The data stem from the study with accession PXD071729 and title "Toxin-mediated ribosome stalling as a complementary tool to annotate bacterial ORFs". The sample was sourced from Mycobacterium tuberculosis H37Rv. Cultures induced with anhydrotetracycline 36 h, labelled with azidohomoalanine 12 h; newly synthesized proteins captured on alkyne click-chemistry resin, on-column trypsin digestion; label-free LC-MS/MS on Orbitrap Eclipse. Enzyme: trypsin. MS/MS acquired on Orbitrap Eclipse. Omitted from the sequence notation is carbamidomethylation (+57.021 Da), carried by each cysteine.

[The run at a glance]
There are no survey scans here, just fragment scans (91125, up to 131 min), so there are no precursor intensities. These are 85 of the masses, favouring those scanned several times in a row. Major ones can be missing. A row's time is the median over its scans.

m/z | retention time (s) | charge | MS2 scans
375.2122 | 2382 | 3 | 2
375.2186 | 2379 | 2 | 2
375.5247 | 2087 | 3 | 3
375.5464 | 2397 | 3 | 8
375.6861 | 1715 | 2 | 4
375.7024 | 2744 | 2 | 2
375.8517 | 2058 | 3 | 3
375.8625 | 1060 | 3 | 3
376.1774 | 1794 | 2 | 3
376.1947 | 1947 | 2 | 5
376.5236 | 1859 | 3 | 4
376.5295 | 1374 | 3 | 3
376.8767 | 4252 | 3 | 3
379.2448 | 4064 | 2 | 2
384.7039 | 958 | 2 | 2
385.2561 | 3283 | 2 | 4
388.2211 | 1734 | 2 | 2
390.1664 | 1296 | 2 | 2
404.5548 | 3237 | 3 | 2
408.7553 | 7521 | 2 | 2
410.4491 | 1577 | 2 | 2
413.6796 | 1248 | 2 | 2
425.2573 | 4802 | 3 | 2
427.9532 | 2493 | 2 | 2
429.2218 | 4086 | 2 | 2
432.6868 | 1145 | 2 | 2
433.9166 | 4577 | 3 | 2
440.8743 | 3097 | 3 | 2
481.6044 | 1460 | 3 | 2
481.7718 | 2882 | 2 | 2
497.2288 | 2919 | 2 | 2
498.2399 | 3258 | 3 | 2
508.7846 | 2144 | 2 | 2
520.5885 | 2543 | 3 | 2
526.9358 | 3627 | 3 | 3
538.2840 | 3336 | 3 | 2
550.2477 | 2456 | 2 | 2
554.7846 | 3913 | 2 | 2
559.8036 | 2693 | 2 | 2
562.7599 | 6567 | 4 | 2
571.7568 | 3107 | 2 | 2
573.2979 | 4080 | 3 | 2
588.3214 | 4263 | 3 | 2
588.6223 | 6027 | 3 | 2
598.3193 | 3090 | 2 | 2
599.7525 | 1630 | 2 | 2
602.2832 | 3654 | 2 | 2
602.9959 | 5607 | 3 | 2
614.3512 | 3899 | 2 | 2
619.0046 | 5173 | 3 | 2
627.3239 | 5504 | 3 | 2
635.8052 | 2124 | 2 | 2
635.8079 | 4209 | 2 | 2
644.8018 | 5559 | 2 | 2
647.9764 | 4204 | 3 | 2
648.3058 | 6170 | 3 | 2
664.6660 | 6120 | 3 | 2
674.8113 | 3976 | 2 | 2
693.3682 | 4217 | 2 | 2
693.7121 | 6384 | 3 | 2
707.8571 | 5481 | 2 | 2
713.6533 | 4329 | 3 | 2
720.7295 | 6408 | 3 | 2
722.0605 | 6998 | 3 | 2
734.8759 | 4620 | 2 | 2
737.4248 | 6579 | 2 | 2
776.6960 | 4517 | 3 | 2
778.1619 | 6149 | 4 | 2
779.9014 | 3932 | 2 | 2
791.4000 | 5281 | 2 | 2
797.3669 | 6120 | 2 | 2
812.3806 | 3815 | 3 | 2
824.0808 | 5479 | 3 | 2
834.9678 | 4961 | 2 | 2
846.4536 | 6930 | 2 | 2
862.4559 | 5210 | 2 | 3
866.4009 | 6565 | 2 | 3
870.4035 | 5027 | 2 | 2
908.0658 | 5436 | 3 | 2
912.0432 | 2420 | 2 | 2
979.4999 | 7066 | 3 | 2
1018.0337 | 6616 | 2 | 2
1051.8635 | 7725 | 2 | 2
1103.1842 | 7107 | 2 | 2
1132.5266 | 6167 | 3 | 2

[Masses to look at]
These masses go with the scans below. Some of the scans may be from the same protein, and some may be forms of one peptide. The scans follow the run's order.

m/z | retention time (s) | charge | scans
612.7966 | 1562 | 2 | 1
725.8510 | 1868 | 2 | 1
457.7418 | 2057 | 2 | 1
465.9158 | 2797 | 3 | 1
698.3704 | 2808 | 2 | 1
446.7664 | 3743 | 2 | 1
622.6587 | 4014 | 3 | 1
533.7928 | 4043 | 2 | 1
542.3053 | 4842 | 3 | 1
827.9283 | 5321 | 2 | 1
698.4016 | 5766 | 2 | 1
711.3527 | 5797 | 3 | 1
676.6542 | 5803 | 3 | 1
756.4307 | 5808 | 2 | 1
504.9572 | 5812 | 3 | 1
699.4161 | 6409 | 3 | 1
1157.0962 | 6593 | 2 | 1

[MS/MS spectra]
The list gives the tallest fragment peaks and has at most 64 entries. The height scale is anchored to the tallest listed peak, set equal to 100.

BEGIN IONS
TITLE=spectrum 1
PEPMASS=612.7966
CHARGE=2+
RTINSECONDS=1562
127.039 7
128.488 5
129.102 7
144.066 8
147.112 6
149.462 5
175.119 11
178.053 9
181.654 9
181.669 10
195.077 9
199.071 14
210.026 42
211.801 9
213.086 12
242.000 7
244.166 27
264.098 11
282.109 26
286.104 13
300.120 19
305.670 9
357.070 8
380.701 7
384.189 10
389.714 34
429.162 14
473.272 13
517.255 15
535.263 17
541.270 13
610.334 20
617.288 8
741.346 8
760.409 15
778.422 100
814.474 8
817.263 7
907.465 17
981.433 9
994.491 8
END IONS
Peak identities:
y1 +K: 147.112
y2 +P: 244.166
y5 +GAT: 473.272
y6 +H: 610.334
y6(2+): 305.670
y8 +PA: 778.422
y8(2+): 389.714
y9 +E: 907.465
y10 +S: 994.491
y11(2+) +S: 541.270
b1 +(+42.01)-T: 144.066
b10: 981.433
y1-18: 129.102
y8-18: 760.409
b2-18: 213.086
b3-18: 300.120
b4-18: 429.162
int PAHGAT: 535.263
Likeliest peptide: (+42.01)-TSSEPAHGATPK
ID confidence: high

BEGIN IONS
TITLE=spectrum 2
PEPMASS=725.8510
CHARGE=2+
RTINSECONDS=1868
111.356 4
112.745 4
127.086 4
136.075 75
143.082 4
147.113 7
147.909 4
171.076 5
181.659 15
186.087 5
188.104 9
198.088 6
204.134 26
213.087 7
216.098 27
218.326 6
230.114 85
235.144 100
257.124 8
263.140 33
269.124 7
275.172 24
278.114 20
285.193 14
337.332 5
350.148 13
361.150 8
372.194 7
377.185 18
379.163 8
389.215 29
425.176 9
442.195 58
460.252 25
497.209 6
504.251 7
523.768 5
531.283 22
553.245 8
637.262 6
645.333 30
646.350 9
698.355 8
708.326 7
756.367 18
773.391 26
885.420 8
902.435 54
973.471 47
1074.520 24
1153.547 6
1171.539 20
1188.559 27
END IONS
Peak identities:
y1 +K: 147.113
y2 +G: 204.134
y3 +A: 275.172
y4 +N: 389.215
y5 +A: 460.252
y7 +NA: 645.333
y8 +Q: 773.391
y9 +E: 902.435
y10 +A: 973.471
y11 +T: 1074.520
y12 +N: 1188.559
b2 +VY: 263.140
b3 +N: 377.185
y8-17: 756.367
y12-17: 1171.539
a2: 235.144
int AA: 143.082
int NA: 186.087
int NT-28: 188.104
int NT-18: 198.088
int NT: 216.098
int NAA: 257.124
int YN: 278.114
int YNT-18: 361.150
int YNT: 379.163
immonium Y: 136.075
Likeliest peptide: VYNTAEQNAANAGK
ID confidence: high

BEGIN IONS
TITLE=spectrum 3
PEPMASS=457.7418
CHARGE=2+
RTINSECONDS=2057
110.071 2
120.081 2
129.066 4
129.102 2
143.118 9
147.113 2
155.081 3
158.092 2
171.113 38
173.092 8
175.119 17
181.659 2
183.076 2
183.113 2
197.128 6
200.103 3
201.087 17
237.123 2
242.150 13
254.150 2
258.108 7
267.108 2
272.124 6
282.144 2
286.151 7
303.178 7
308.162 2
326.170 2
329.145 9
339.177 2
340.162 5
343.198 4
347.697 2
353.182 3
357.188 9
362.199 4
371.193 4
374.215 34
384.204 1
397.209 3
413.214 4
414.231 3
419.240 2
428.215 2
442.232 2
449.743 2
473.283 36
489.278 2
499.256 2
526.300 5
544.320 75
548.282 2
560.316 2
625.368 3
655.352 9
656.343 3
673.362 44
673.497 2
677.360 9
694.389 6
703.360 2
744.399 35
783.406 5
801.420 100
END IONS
Peak identities: no assignments
Likeliest peptide: unknown
Some peaks fit a peptide that may have been co-isolated: LGAEAVAQR/2 at m/z 457.76, with b2 171.113, y1 175.119, b3 242.150, y2 303.178, b4 371.193, y3 374.215, b5 442.232, y4 473.283, y5 544.320, y6 673.362, y7 744.399, y8 801.420

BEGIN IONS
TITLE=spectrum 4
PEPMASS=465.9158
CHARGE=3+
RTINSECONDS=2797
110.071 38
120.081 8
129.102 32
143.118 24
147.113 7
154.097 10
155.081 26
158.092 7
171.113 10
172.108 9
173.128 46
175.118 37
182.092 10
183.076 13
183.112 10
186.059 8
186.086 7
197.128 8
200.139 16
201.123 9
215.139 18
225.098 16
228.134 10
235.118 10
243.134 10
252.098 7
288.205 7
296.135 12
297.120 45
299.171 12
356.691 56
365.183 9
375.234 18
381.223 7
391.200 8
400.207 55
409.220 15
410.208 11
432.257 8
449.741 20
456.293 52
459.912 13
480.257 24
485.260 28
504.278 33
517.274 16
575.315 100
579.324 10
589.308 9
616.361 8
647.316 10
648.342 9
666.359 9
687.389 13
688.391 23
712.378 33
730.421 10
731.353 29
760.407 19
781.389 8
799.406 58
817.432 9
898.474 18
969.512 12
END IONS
Peak identities:
y1 +R: 175.118
y2 +I: 288.205
y3 +S: 375.234
y4 +E: 504.278
y5 +A: 575.315
y6 +H: 712.378
y6(2+): 356.691
y7 +S: 799.406
y7(2+): 400.207
y8 +V: 898.474
y8(2+): 449.741
y9 +A: 969.512
y9(2+): 485.260
y1-17: 158.092
y7-18: 781.389
y7-18(2+): 391.200
b2-18: 182.092
b2-17: 183.076
b3-18: 296.135
b3-17: 297.120
b4-18: 409.220
b4-17: 410.208
b5-18: 480.257
b6-18: 579.324
b7-18: 666.359
a2: 172.108
p-18(3+): 459.912
int AV-28: 143.118
int AV: 171.113
int SI-28: 173.128
int SI-18: 183.112
int AN: 186.086
int NL-28: 200.139
int SI: 201.123
int SH: 225.098
int NL: 228.134
int ANL: 299.171
immonium H: 110.071
Likeliest peptide: QANLAVSHAESIR
ID confidence: high

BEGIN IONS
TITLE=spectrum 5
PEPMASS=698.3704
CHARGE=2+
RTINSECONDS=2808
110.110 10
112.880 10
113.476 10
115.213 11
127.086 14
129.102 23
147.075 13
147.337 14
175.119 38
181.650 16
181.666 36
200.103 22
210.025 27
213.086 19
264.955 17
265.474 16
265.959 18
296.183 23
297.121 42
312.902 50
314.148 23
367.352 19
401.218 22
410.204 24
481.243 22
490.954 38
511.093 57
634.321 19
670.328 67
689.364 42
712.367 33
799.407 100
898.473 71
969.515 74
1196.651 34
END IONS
The same neutral mass as scan 4, at another charge and at about the same time. The peaks in common include that scan's y1, y6, y7, y8 and y9.
Peak identities:
y1 +R: 175.119
y6: 712.367
y7 +S: 799.407
y8 +V: 898.473
y9 +A: 969.515
y11 +NL: 1196.651
b2 +QA: 200.103
b3 +N: 314.148
b3-17: 297.121
b4-17: 410.204
b5-17: 481.243
p-18(2+): 689.364
Likeliest peptide: QANLAVSHAESIR
ID confidence: high

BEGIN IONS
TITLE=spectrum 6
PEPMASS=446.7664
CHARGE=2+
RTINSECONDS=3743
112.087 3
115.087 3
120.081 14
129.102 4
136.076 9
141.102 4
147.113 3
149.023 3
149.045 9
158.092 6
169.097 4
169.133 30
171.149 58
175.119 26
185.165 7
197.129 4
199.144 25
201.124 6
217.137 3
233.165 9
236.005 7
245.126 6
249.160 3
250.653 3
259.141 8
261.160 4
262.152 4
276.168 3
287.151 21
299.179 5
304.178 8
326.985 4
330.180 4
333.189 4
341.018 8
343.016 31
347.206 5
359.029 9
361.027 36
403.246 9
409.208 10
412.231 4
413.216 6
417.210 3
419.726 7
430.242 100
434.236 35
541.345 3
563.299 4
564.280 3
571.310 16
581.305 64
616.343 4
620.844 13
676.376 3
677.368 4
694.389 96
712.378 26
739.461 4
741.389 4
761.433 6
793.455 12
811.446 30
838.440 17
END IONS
Peak identities:
y1 +R: 175.119
y2 +T: 276.168
y3 +A: 347.206
y4 +S: 434.236
y5 +F: 581.305
y6 +I: 694.389
y7 +V: 793.455
b2 +VV: 199.144
y1-17: 158.092
y2-17: 259.141
y3-17: 330.180
y4-17: 417.210
y5-18: 563.299
y5-17: 564.280
y6-18: 676.376
y6-17: 677.368
a2: 171.149
int IF-28: 233.165
int IF: 261.160
immonium R-17: 112.087
immonium F: 120.081
Likeliest peptide: VVIFSATR
ID confidence: high

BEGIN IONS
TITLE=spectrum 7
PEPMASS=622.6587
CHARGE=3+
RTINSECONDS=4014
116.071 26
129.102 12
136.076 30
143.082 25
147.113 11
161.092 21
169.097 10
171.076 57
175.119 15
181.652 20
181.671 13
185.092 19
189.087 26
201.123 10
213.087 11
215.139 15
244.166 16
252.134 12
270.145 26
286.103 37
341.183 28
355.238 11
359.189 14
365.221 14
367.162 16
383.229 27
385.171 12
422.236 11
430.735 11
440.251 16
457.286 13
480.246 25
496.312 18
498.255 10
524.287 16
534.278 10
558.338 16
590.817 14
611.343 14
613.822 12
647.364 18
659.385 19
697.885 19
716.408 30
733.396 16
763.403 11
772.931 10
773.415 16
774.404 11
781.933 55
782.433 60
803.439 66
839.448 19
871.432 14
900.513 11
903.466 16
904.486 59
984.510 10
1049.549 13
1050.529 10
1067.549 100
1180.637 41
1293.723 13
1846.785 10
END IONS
Peak identities:
y1 +K: 147.113
y2 +P: 244.166
y4 +GR: 457.286
y5 +T: 558.338
y6 +T: 659.385
y7 +G: 716.408
y8 +S: 803.439
y9 +T: 904.486
y10 +Y: 1067.549
y10(2+): 534.278
y11 +I: 1180.637
y11(2+): 590.817
y12 +L: 1293.723
y12(2+): 647.364
y13(2+) +T: 697.885
y15(2+) +PA: 781.933
y16(2+) +D: 839.448
b2 +ST: 189.087
y1-18: 129.102
y10-18: 1049.549
y10-17: 1050.529
y15-18(2+): 772.931
y15-17(2+): 773.415
b2-18: 171.076
b3-18: 286.103
a2: 161.092
int PA: 169.097
int DP-28: 185.092
int DP: 213.087
int TL: 215.139
int PAT-18: 252.134
int PAT: 270.145
int PATL: 383.229
int TDPA: 385.171
int PATLI: 496.312
immonium Y: 136.076
y15(2+) M+1: 782.433
Likeliest peptide: STDPATLIYTSGTTGRPK
ID confidence: high

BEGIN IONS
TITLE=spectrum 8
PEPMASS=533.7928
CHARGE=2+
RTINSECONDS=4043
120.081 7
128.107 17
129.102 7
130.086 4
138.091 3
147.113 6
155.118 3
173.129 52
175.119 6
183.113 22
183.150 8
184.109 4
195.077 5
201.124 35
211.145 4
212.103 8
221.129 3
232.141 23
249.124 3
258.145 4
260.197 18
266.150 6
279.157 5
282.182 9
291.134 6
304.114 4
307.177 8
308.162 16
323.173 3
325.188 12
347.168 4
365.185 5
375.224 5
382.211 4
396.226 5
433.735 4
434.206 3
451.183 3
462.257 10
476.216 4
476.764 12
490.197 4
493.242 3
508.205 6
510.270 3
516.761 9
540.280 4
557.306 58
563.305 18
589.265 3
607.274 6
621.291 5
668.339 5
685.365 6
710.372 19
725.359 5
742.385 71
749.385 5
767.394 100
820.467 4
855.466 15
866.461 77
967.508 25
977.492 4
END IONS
Peak identities:
y1 +K: 147.113
y2 +I: 260.197
y3 +D: 375.224
y4 +S: 462.257
y5 +T: 563.305
y6 +F: 710.372
y7 +G: 767.394
y8 +V: 866.461
y8(2+): 433.735
y9 +T: 967.508
b2 +VT: 201.124
y1-18: 129.102
y1-17: 130.086
y7-18: 749.385
b2-18: 183.113
b3-18: 282.182
a2: 173.129
int FT-28: 221.129
int FT: 249.124
int TVG: 258.145
int TSD: 304.114
int FTSD: 451.183
immonium F: 120.081
Likeliest peptide: VTVGFTSDIK
ID confidence: high

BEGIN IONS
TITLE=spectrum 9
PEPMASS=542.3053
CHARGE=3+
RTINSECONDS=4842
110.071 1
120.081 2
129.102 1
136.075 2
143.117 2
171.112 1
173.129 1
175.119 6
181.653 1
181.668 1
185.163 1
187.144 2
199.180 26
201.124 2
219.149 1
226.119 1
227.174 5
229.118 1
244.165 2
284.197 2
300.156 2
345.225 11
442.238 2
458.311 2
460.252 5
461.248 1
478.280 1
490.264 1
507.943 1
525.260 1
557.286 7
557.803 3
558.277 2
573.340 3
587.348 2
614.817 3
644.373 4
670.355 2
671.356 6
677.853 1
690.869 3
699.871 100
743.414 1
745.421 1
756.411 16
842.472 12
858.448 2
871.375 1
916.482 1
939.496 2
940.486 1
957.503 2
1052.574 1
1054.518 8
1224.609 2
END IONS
Peak identities:
y1 +R: 175.119
y3 +VA: 345.225
y4 +D: 460.252
y5 +L: 573.340
y6 +A: 644.373
y7 +T: 745.421
y8 +P: 842.472
y9 +D: 957.503
y11(2+) +DR: 614.817
y12(2+) +L: 671.356
y13(2+) +G: 699.871
y14(2+) +I: 756.411
b2 +LI: 227.174
b3 +G: 284.197
b10: 1052.574
y4-18: 442.238
y9-18: 939.496
y13-18(2+): 690.869
a2: 199.180
int IG-28: 143.117
int IG: 171.112
int LD-28: 201.124
int LD: 229.118
int ALD: 300.156
Likeliest peptide: LIGLDRDPTALDVAR
ID confidence: high

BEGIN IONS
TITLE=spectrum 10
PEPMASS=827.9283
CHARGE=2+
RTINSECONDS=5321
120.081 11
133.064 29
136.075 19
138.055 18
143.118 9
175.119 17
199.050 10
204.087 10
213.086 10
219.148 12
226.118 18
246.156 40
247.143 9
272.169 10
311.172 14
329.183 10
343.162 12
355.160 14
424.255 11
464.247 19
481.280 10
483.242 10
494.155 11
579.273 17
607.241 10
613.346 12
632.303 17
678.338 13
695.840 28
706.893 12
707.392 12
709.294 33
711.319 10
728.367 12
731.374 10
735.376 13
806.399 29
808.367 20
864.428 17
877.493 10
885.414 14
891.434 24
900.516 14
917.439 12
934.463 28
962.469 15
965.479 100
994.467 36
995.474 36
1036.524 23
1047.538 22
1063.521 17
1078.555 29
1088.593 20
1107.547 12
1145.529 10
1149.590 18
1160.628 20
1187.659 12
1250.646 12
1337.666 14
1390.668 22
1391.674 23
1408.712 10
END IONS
Peak identities:
y1 +R: 175.119
y7: 735.376
y8 +E: 864.428
y9 +T: 965.479
y9(2+): 483.242
y11 +AL: 1149.590
y12 +T: 1250.646
y13 +S: 1337.666
y14 +A: 1408.712
b2 +VF: 247.143
b11: 1078.555
y14-17: 1391.674
y14-18(2+): 695.840
a2: 219.148
immonium F: 120.081
Likeliest peptide: VFASTALTESAVMATR
ID confidence: high

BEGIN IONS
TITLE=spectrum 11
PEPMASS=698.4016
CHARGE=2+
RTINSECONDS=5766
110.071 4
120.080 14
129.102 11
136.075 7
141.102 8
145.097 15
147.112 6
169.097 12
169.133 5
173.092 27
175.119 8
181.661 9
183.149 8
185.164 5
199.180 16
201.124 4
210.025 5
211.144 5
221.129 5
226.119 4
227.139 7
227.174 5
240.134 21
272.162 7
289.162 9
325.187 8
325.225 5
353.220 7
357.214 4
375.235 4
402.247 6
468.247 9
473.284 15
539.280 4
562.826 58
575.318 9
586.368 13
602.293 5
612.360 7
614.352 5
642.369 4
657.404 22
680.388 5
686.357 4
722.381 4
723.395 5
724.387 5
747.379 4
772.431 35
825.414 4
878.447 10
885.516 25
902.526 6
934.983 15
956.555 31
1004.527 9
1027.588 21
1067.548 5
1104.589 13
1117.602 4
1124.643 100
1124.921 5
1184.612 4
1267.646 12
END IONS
Peak identities:
y1 +R: 175.119
y3 +GG: 289.162
y4 +I: 402.247
y5 +A: 473.284
y6 +L: 586.368
y7 +A: 657.404
y8 +D: 772.431
y9 +L: 885.516
y10 +A: 956.555
y11 +A: 1027.588
y12 +P: 1124.643
y12(2+): 562.826
y13(2+) +V: 612.360
b2 +TA: 173.092
b3 +V: 272.162
a2: 145.097
int PA-28: 141.102
int PA: 169.097
int PAA: 240.134
int PAAL: 353.220
int PAALD: 468.247
int PAALDA: 539.280
Likeliest peptide: TAVPAALDALAIGGR
ID confidence: high

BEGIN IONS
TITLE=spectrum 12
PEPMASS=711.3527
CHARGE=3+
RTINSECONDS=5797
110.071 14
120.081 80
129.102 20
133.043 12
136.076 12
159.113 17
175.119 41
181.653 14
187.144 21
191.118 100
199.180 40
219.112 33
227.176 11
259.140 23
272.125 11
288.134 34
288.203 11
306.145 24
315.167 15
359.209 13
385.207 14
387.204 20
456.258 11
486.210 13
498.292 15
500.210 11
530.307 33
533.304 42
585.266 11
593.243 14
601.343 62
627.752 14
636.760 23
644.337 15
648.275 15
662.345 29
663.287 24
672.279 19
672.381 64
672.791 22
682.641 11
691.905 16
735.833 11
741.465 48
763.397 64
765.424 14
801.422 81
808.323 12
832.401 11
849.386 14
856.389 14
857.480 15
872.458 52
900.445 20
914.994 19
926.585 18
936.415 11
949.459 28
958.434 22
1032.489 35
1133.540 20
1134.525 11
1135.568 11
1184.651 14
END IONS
Peak identities:
y1 +R: 175.119
y2 +I: 288.203
y4 +NQ: 530.307
y5 +A: 601.343
y6 +A: 672.381
y7 +E: 801.422
y8 +A: 872.458
y9 +C: 1032.489
y10 +T: 1133.540
b2 +LI: 227.176
b5 +DGV: 498.292
b8 +WTD: 900.445
a2: 199.180
int DGV: 272.125
int IDGV: 385.207
int VWT: 387.204
immonium C(cam): 133.043
Likeliest peptide: LIDGVWTDVTCAEAANQIR
ID confidence: high

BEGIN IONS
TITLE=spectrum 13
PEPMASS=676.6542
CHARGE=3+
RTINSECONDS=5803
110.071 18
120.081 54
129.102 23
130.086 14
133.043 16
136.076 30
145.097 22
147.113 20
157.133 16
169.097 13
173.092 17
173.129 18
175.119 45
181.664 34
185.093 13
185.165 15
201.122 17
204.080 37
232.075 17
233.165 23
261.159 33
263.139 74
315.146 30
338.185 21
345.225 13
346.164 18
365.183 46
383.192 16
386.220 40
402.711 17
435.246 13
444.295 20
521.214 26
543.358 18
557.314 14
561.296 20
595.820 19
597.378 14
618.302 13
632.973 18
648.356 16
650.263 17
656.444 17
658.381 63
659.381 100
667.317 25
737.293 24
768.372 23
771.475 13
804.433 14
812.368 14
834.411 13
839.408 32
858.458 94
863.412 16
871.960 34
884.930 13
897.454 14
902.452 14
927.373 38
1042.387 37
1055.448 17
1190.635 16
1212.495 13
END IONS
Peak identities:
y1 +R: 175.119
y4 +ACD: 521.214
y5 +E: 650.263
y6 +S: 737.293
y7 +W(+3.99): 927.373
y8 +D: 1042.387
y10 +AV: 1212.495
b2 +IF: 261.159
a2: 233.165
immonium F: 120.081
immonium C(cam): 133.043
Likeliest peptide: IFAIAAQTAVDW(+3.99)SEACDR
ID confidence: low

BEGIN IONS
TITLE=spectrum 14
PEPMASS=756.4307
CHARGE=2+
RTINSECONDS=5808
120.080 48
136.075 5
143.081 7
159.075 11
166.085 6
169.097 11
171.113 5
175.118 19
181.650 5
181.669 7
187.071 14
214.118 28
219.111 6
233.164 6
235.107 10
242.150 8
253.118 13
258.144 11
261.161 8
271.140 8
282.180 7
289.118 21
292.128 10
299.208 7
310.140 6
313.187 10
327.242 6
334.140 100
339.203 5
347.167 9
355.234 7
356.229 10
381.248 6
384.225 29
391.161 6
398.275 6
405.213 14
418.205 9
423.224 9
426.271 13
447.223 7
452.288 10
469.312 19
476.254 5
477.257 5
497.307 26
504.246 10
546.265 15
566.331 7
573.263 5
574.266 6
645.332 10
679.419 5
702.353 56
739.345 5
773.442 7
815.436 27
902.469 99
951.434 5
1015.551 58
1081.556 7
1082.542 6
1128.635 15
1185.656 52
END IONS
Peak identities:
y1 +R: 175.118
y3 +GD: 347.167
y4 +A: 418.205
y5 +Q: 546.265
y6 +V: 645.332
y7 +G: 702.353
y8 +L: 815.436
y9 +S: 902.469
y10 +I: 1015.551
y11 +L: 1128.635
y12 +G: 1185.656
b2 +AA: 143.081
b3 +A: 214.118
b5 +LG: 384.225
b6 +L: 497.307
b8-18: 679.419
a5: 356.229
a6: 469.312
int LG: 171.113
int ALG: 242.150
int SLG: 258.144
int AALG: 313.187
int ALGL: 355.234
Likeliest peptide: AAALGLISLGVQAGDR
ID confidence: high

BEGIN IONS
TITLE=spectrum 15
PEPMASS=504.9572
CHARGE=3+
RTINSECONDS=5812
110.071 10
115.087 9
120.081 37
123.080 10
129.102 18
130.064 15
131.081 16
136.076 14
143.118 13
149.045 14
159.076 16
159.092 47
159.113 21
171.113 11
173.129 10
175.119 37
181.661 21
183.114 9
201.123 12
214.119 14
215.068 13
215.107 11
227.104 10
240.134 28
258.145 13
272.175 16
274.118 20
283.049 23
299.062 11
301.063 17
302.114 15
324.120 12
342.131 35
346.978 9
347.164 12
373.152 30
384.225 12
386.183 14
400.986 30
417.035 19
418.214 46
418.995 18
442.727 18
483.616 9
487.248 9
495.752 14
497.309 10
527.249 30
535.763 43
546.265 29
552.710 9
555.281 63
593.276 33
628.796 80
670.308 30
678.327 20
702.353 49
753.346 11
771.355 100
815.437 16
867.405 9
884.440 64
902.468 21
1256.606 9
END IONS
Peak identities:
y1 +R: 175.119
y3 +GD: 347.164
y5 +QA: 546.265
y7 +GV: 702.353
y8 +L: 815.437
y9 +S: 902.468
b3 +AAA: 214.119
b5 +LG: 384.225
b6 +L: 497.309
y9-18(2+): 442.727
a2: 115.087
Likeliest peptide: AAALGLISLGVQAGDR selected as M+1
ID confidence: high

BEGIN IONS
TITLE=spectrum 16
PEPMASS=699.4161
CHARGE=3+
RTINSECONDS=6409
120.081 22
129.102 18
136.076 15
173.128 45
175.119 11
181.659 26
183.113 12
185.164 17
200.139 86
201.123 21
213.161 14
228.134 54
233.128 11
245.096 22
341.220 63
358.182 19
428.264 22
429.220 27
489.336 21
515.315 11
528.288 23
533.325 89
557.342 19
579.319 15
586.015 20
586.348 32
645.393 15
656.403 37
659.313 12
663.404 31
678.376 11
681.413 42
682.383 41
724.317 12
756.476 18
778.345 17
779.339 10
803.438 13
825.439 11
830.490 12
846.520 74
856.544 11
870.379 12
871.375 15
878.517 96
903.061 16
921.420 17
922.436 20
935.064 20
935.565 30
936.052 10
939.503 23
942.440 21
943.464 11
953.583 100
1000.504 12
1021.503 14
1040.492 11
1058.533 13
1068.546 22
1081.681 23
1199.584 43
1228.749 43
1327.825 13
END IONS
Peak identities:
y1 +R: 175.119
y5: 557.342
y6 +V: 656.403
y9 +PTV: 953.583
y10 +K: 1081.681
y11 +F: 1228.749
y12 +V: 1327.825
y14(2+) +LA: 756.476
y16(2+) +PM(+15.99): 878.517
y16(3+): 586.015
y17(2+) +L: 935.064
b2 +NL: 228.134
b3 +L: 341.220
y9-18: 935.565
y16-64(2+): 846.520
y17-64(2+): 903.061
a2: 200.139
int LPM(+15.99): 358.182
int PM(+15.99)LA: 429.220
int PM(+15.99)LAV: 528.288
immonium F: 120.081
y16(3+) M+1: 586.348
Likeliest peptide: NLLPM(+15.99)LAVFKPTVVVSVPR
ID confidence: high

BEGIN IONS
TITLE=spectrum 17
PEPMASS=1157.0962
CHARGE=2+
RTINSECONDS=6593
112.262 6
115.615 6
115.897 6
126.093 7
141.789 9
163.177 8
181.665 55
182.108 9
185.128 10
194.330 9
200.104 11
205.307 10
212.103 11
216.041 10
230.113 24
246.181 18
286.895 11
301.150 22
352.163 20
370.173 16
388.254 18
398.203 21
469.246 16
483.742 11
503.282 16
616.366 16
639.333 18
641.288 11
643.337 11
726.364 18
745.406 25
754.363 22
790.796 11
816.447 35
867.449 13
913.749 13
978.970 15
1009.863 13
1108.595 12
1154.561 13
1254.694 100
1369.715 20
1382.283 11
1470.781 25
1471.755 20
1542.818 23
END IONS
Peak identities:
y2 +VK: 246.181
y4 +AA: 388.254
y5 +D: 503.282
y6 +I: 616.366
y7 +E: 745.406
y8 +A: 816.447
y12: 1254.694
y13 +D: 1369.715
y14 +T: 1470.781
b3 +TAG: 230.113
b4 +A: 301.150
b3-18: 212.103
b5-18: 370.173
b6-18: 469.246
b8-18: 641.288
int LA: 185.128
int AGA: 200.104
int PDLIAE: 639.333
Likeliest peptide: TAGASVGDLATDPDLIAEIDAAVK
ID confidence: fairly high

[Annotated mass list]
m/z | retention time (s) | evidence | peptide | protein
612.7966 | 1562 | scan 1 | (+42.01)-TSSEPAHGATPK | Conserved alanine rich protein (I6Y1V1)
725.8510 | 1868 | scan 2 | VYNTAEQNAANAGK | fadD15
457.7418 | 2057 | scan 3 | unknown | -
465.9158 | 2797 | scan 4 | QANLAVSHAESIR | fadD15
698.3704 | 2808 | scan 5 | QANLAVSHAESIR | fadD15
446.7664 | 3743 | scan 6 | VVIFSATR | fadD15
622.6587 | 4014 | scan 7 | STDPATLIYTSGTTGRPK | fadD15
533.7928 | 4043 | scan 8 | VTVGFTSDIK | fadD15
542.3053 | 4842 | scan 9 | LIGLDRDPTALDVAR | rsmH
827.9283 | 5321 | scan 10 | VFASTALTESAVMATR | Conserved alanine rich protein (I6Y1V1)
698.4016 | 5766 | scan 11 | TAVPAALDALAIGGR | rsmH
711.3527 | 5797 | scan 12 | LIDGVWTDVTCAEAANQIR | fadD15
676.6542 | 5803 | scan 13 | IFAIAAQTAVDW(+3.99)SEACDR (only a guess) | fadD15, if the peptide is right
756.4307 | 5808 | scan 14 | AAALGLISLGVQAGDR | fadD15
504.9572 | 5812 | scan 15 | AAALGLISLGVQAGDR selected as M+1 | fadD15
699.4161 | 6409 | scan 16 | NLLPM(+15.99)LAVFKPTVVVSVPR | fadD15
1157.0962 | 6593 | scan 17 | TAGASVGDLATDPDLIAEIDAAVK | fadD15

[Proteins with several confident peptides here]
- Scans 1 and 10: 2 peptides of Conserved alanine rich protein (Rv2844, I6Y1V1). These scans cover residues 2-13 and 128-143 of its 162 residues.
- Scans 2, 4, 5, 6, 7, 8, 12, 14, 15, 16 and 17: 9 peptides of Long-chain-fatty-acid--CoA ligase FadD15 (fadD15, O53521). These scans cover residues 38-80, 180-197, 250-278, 283-296 and 522-558 of its 600 residues. Scan 13 may belong here too.
- Scans 9 and 11: 2 peptides of Ribosomal RNA small subunit methyltransferase H (rsmH, P9WJP1). These scans cover residues 116-130 and 293-307 of its 396 residues.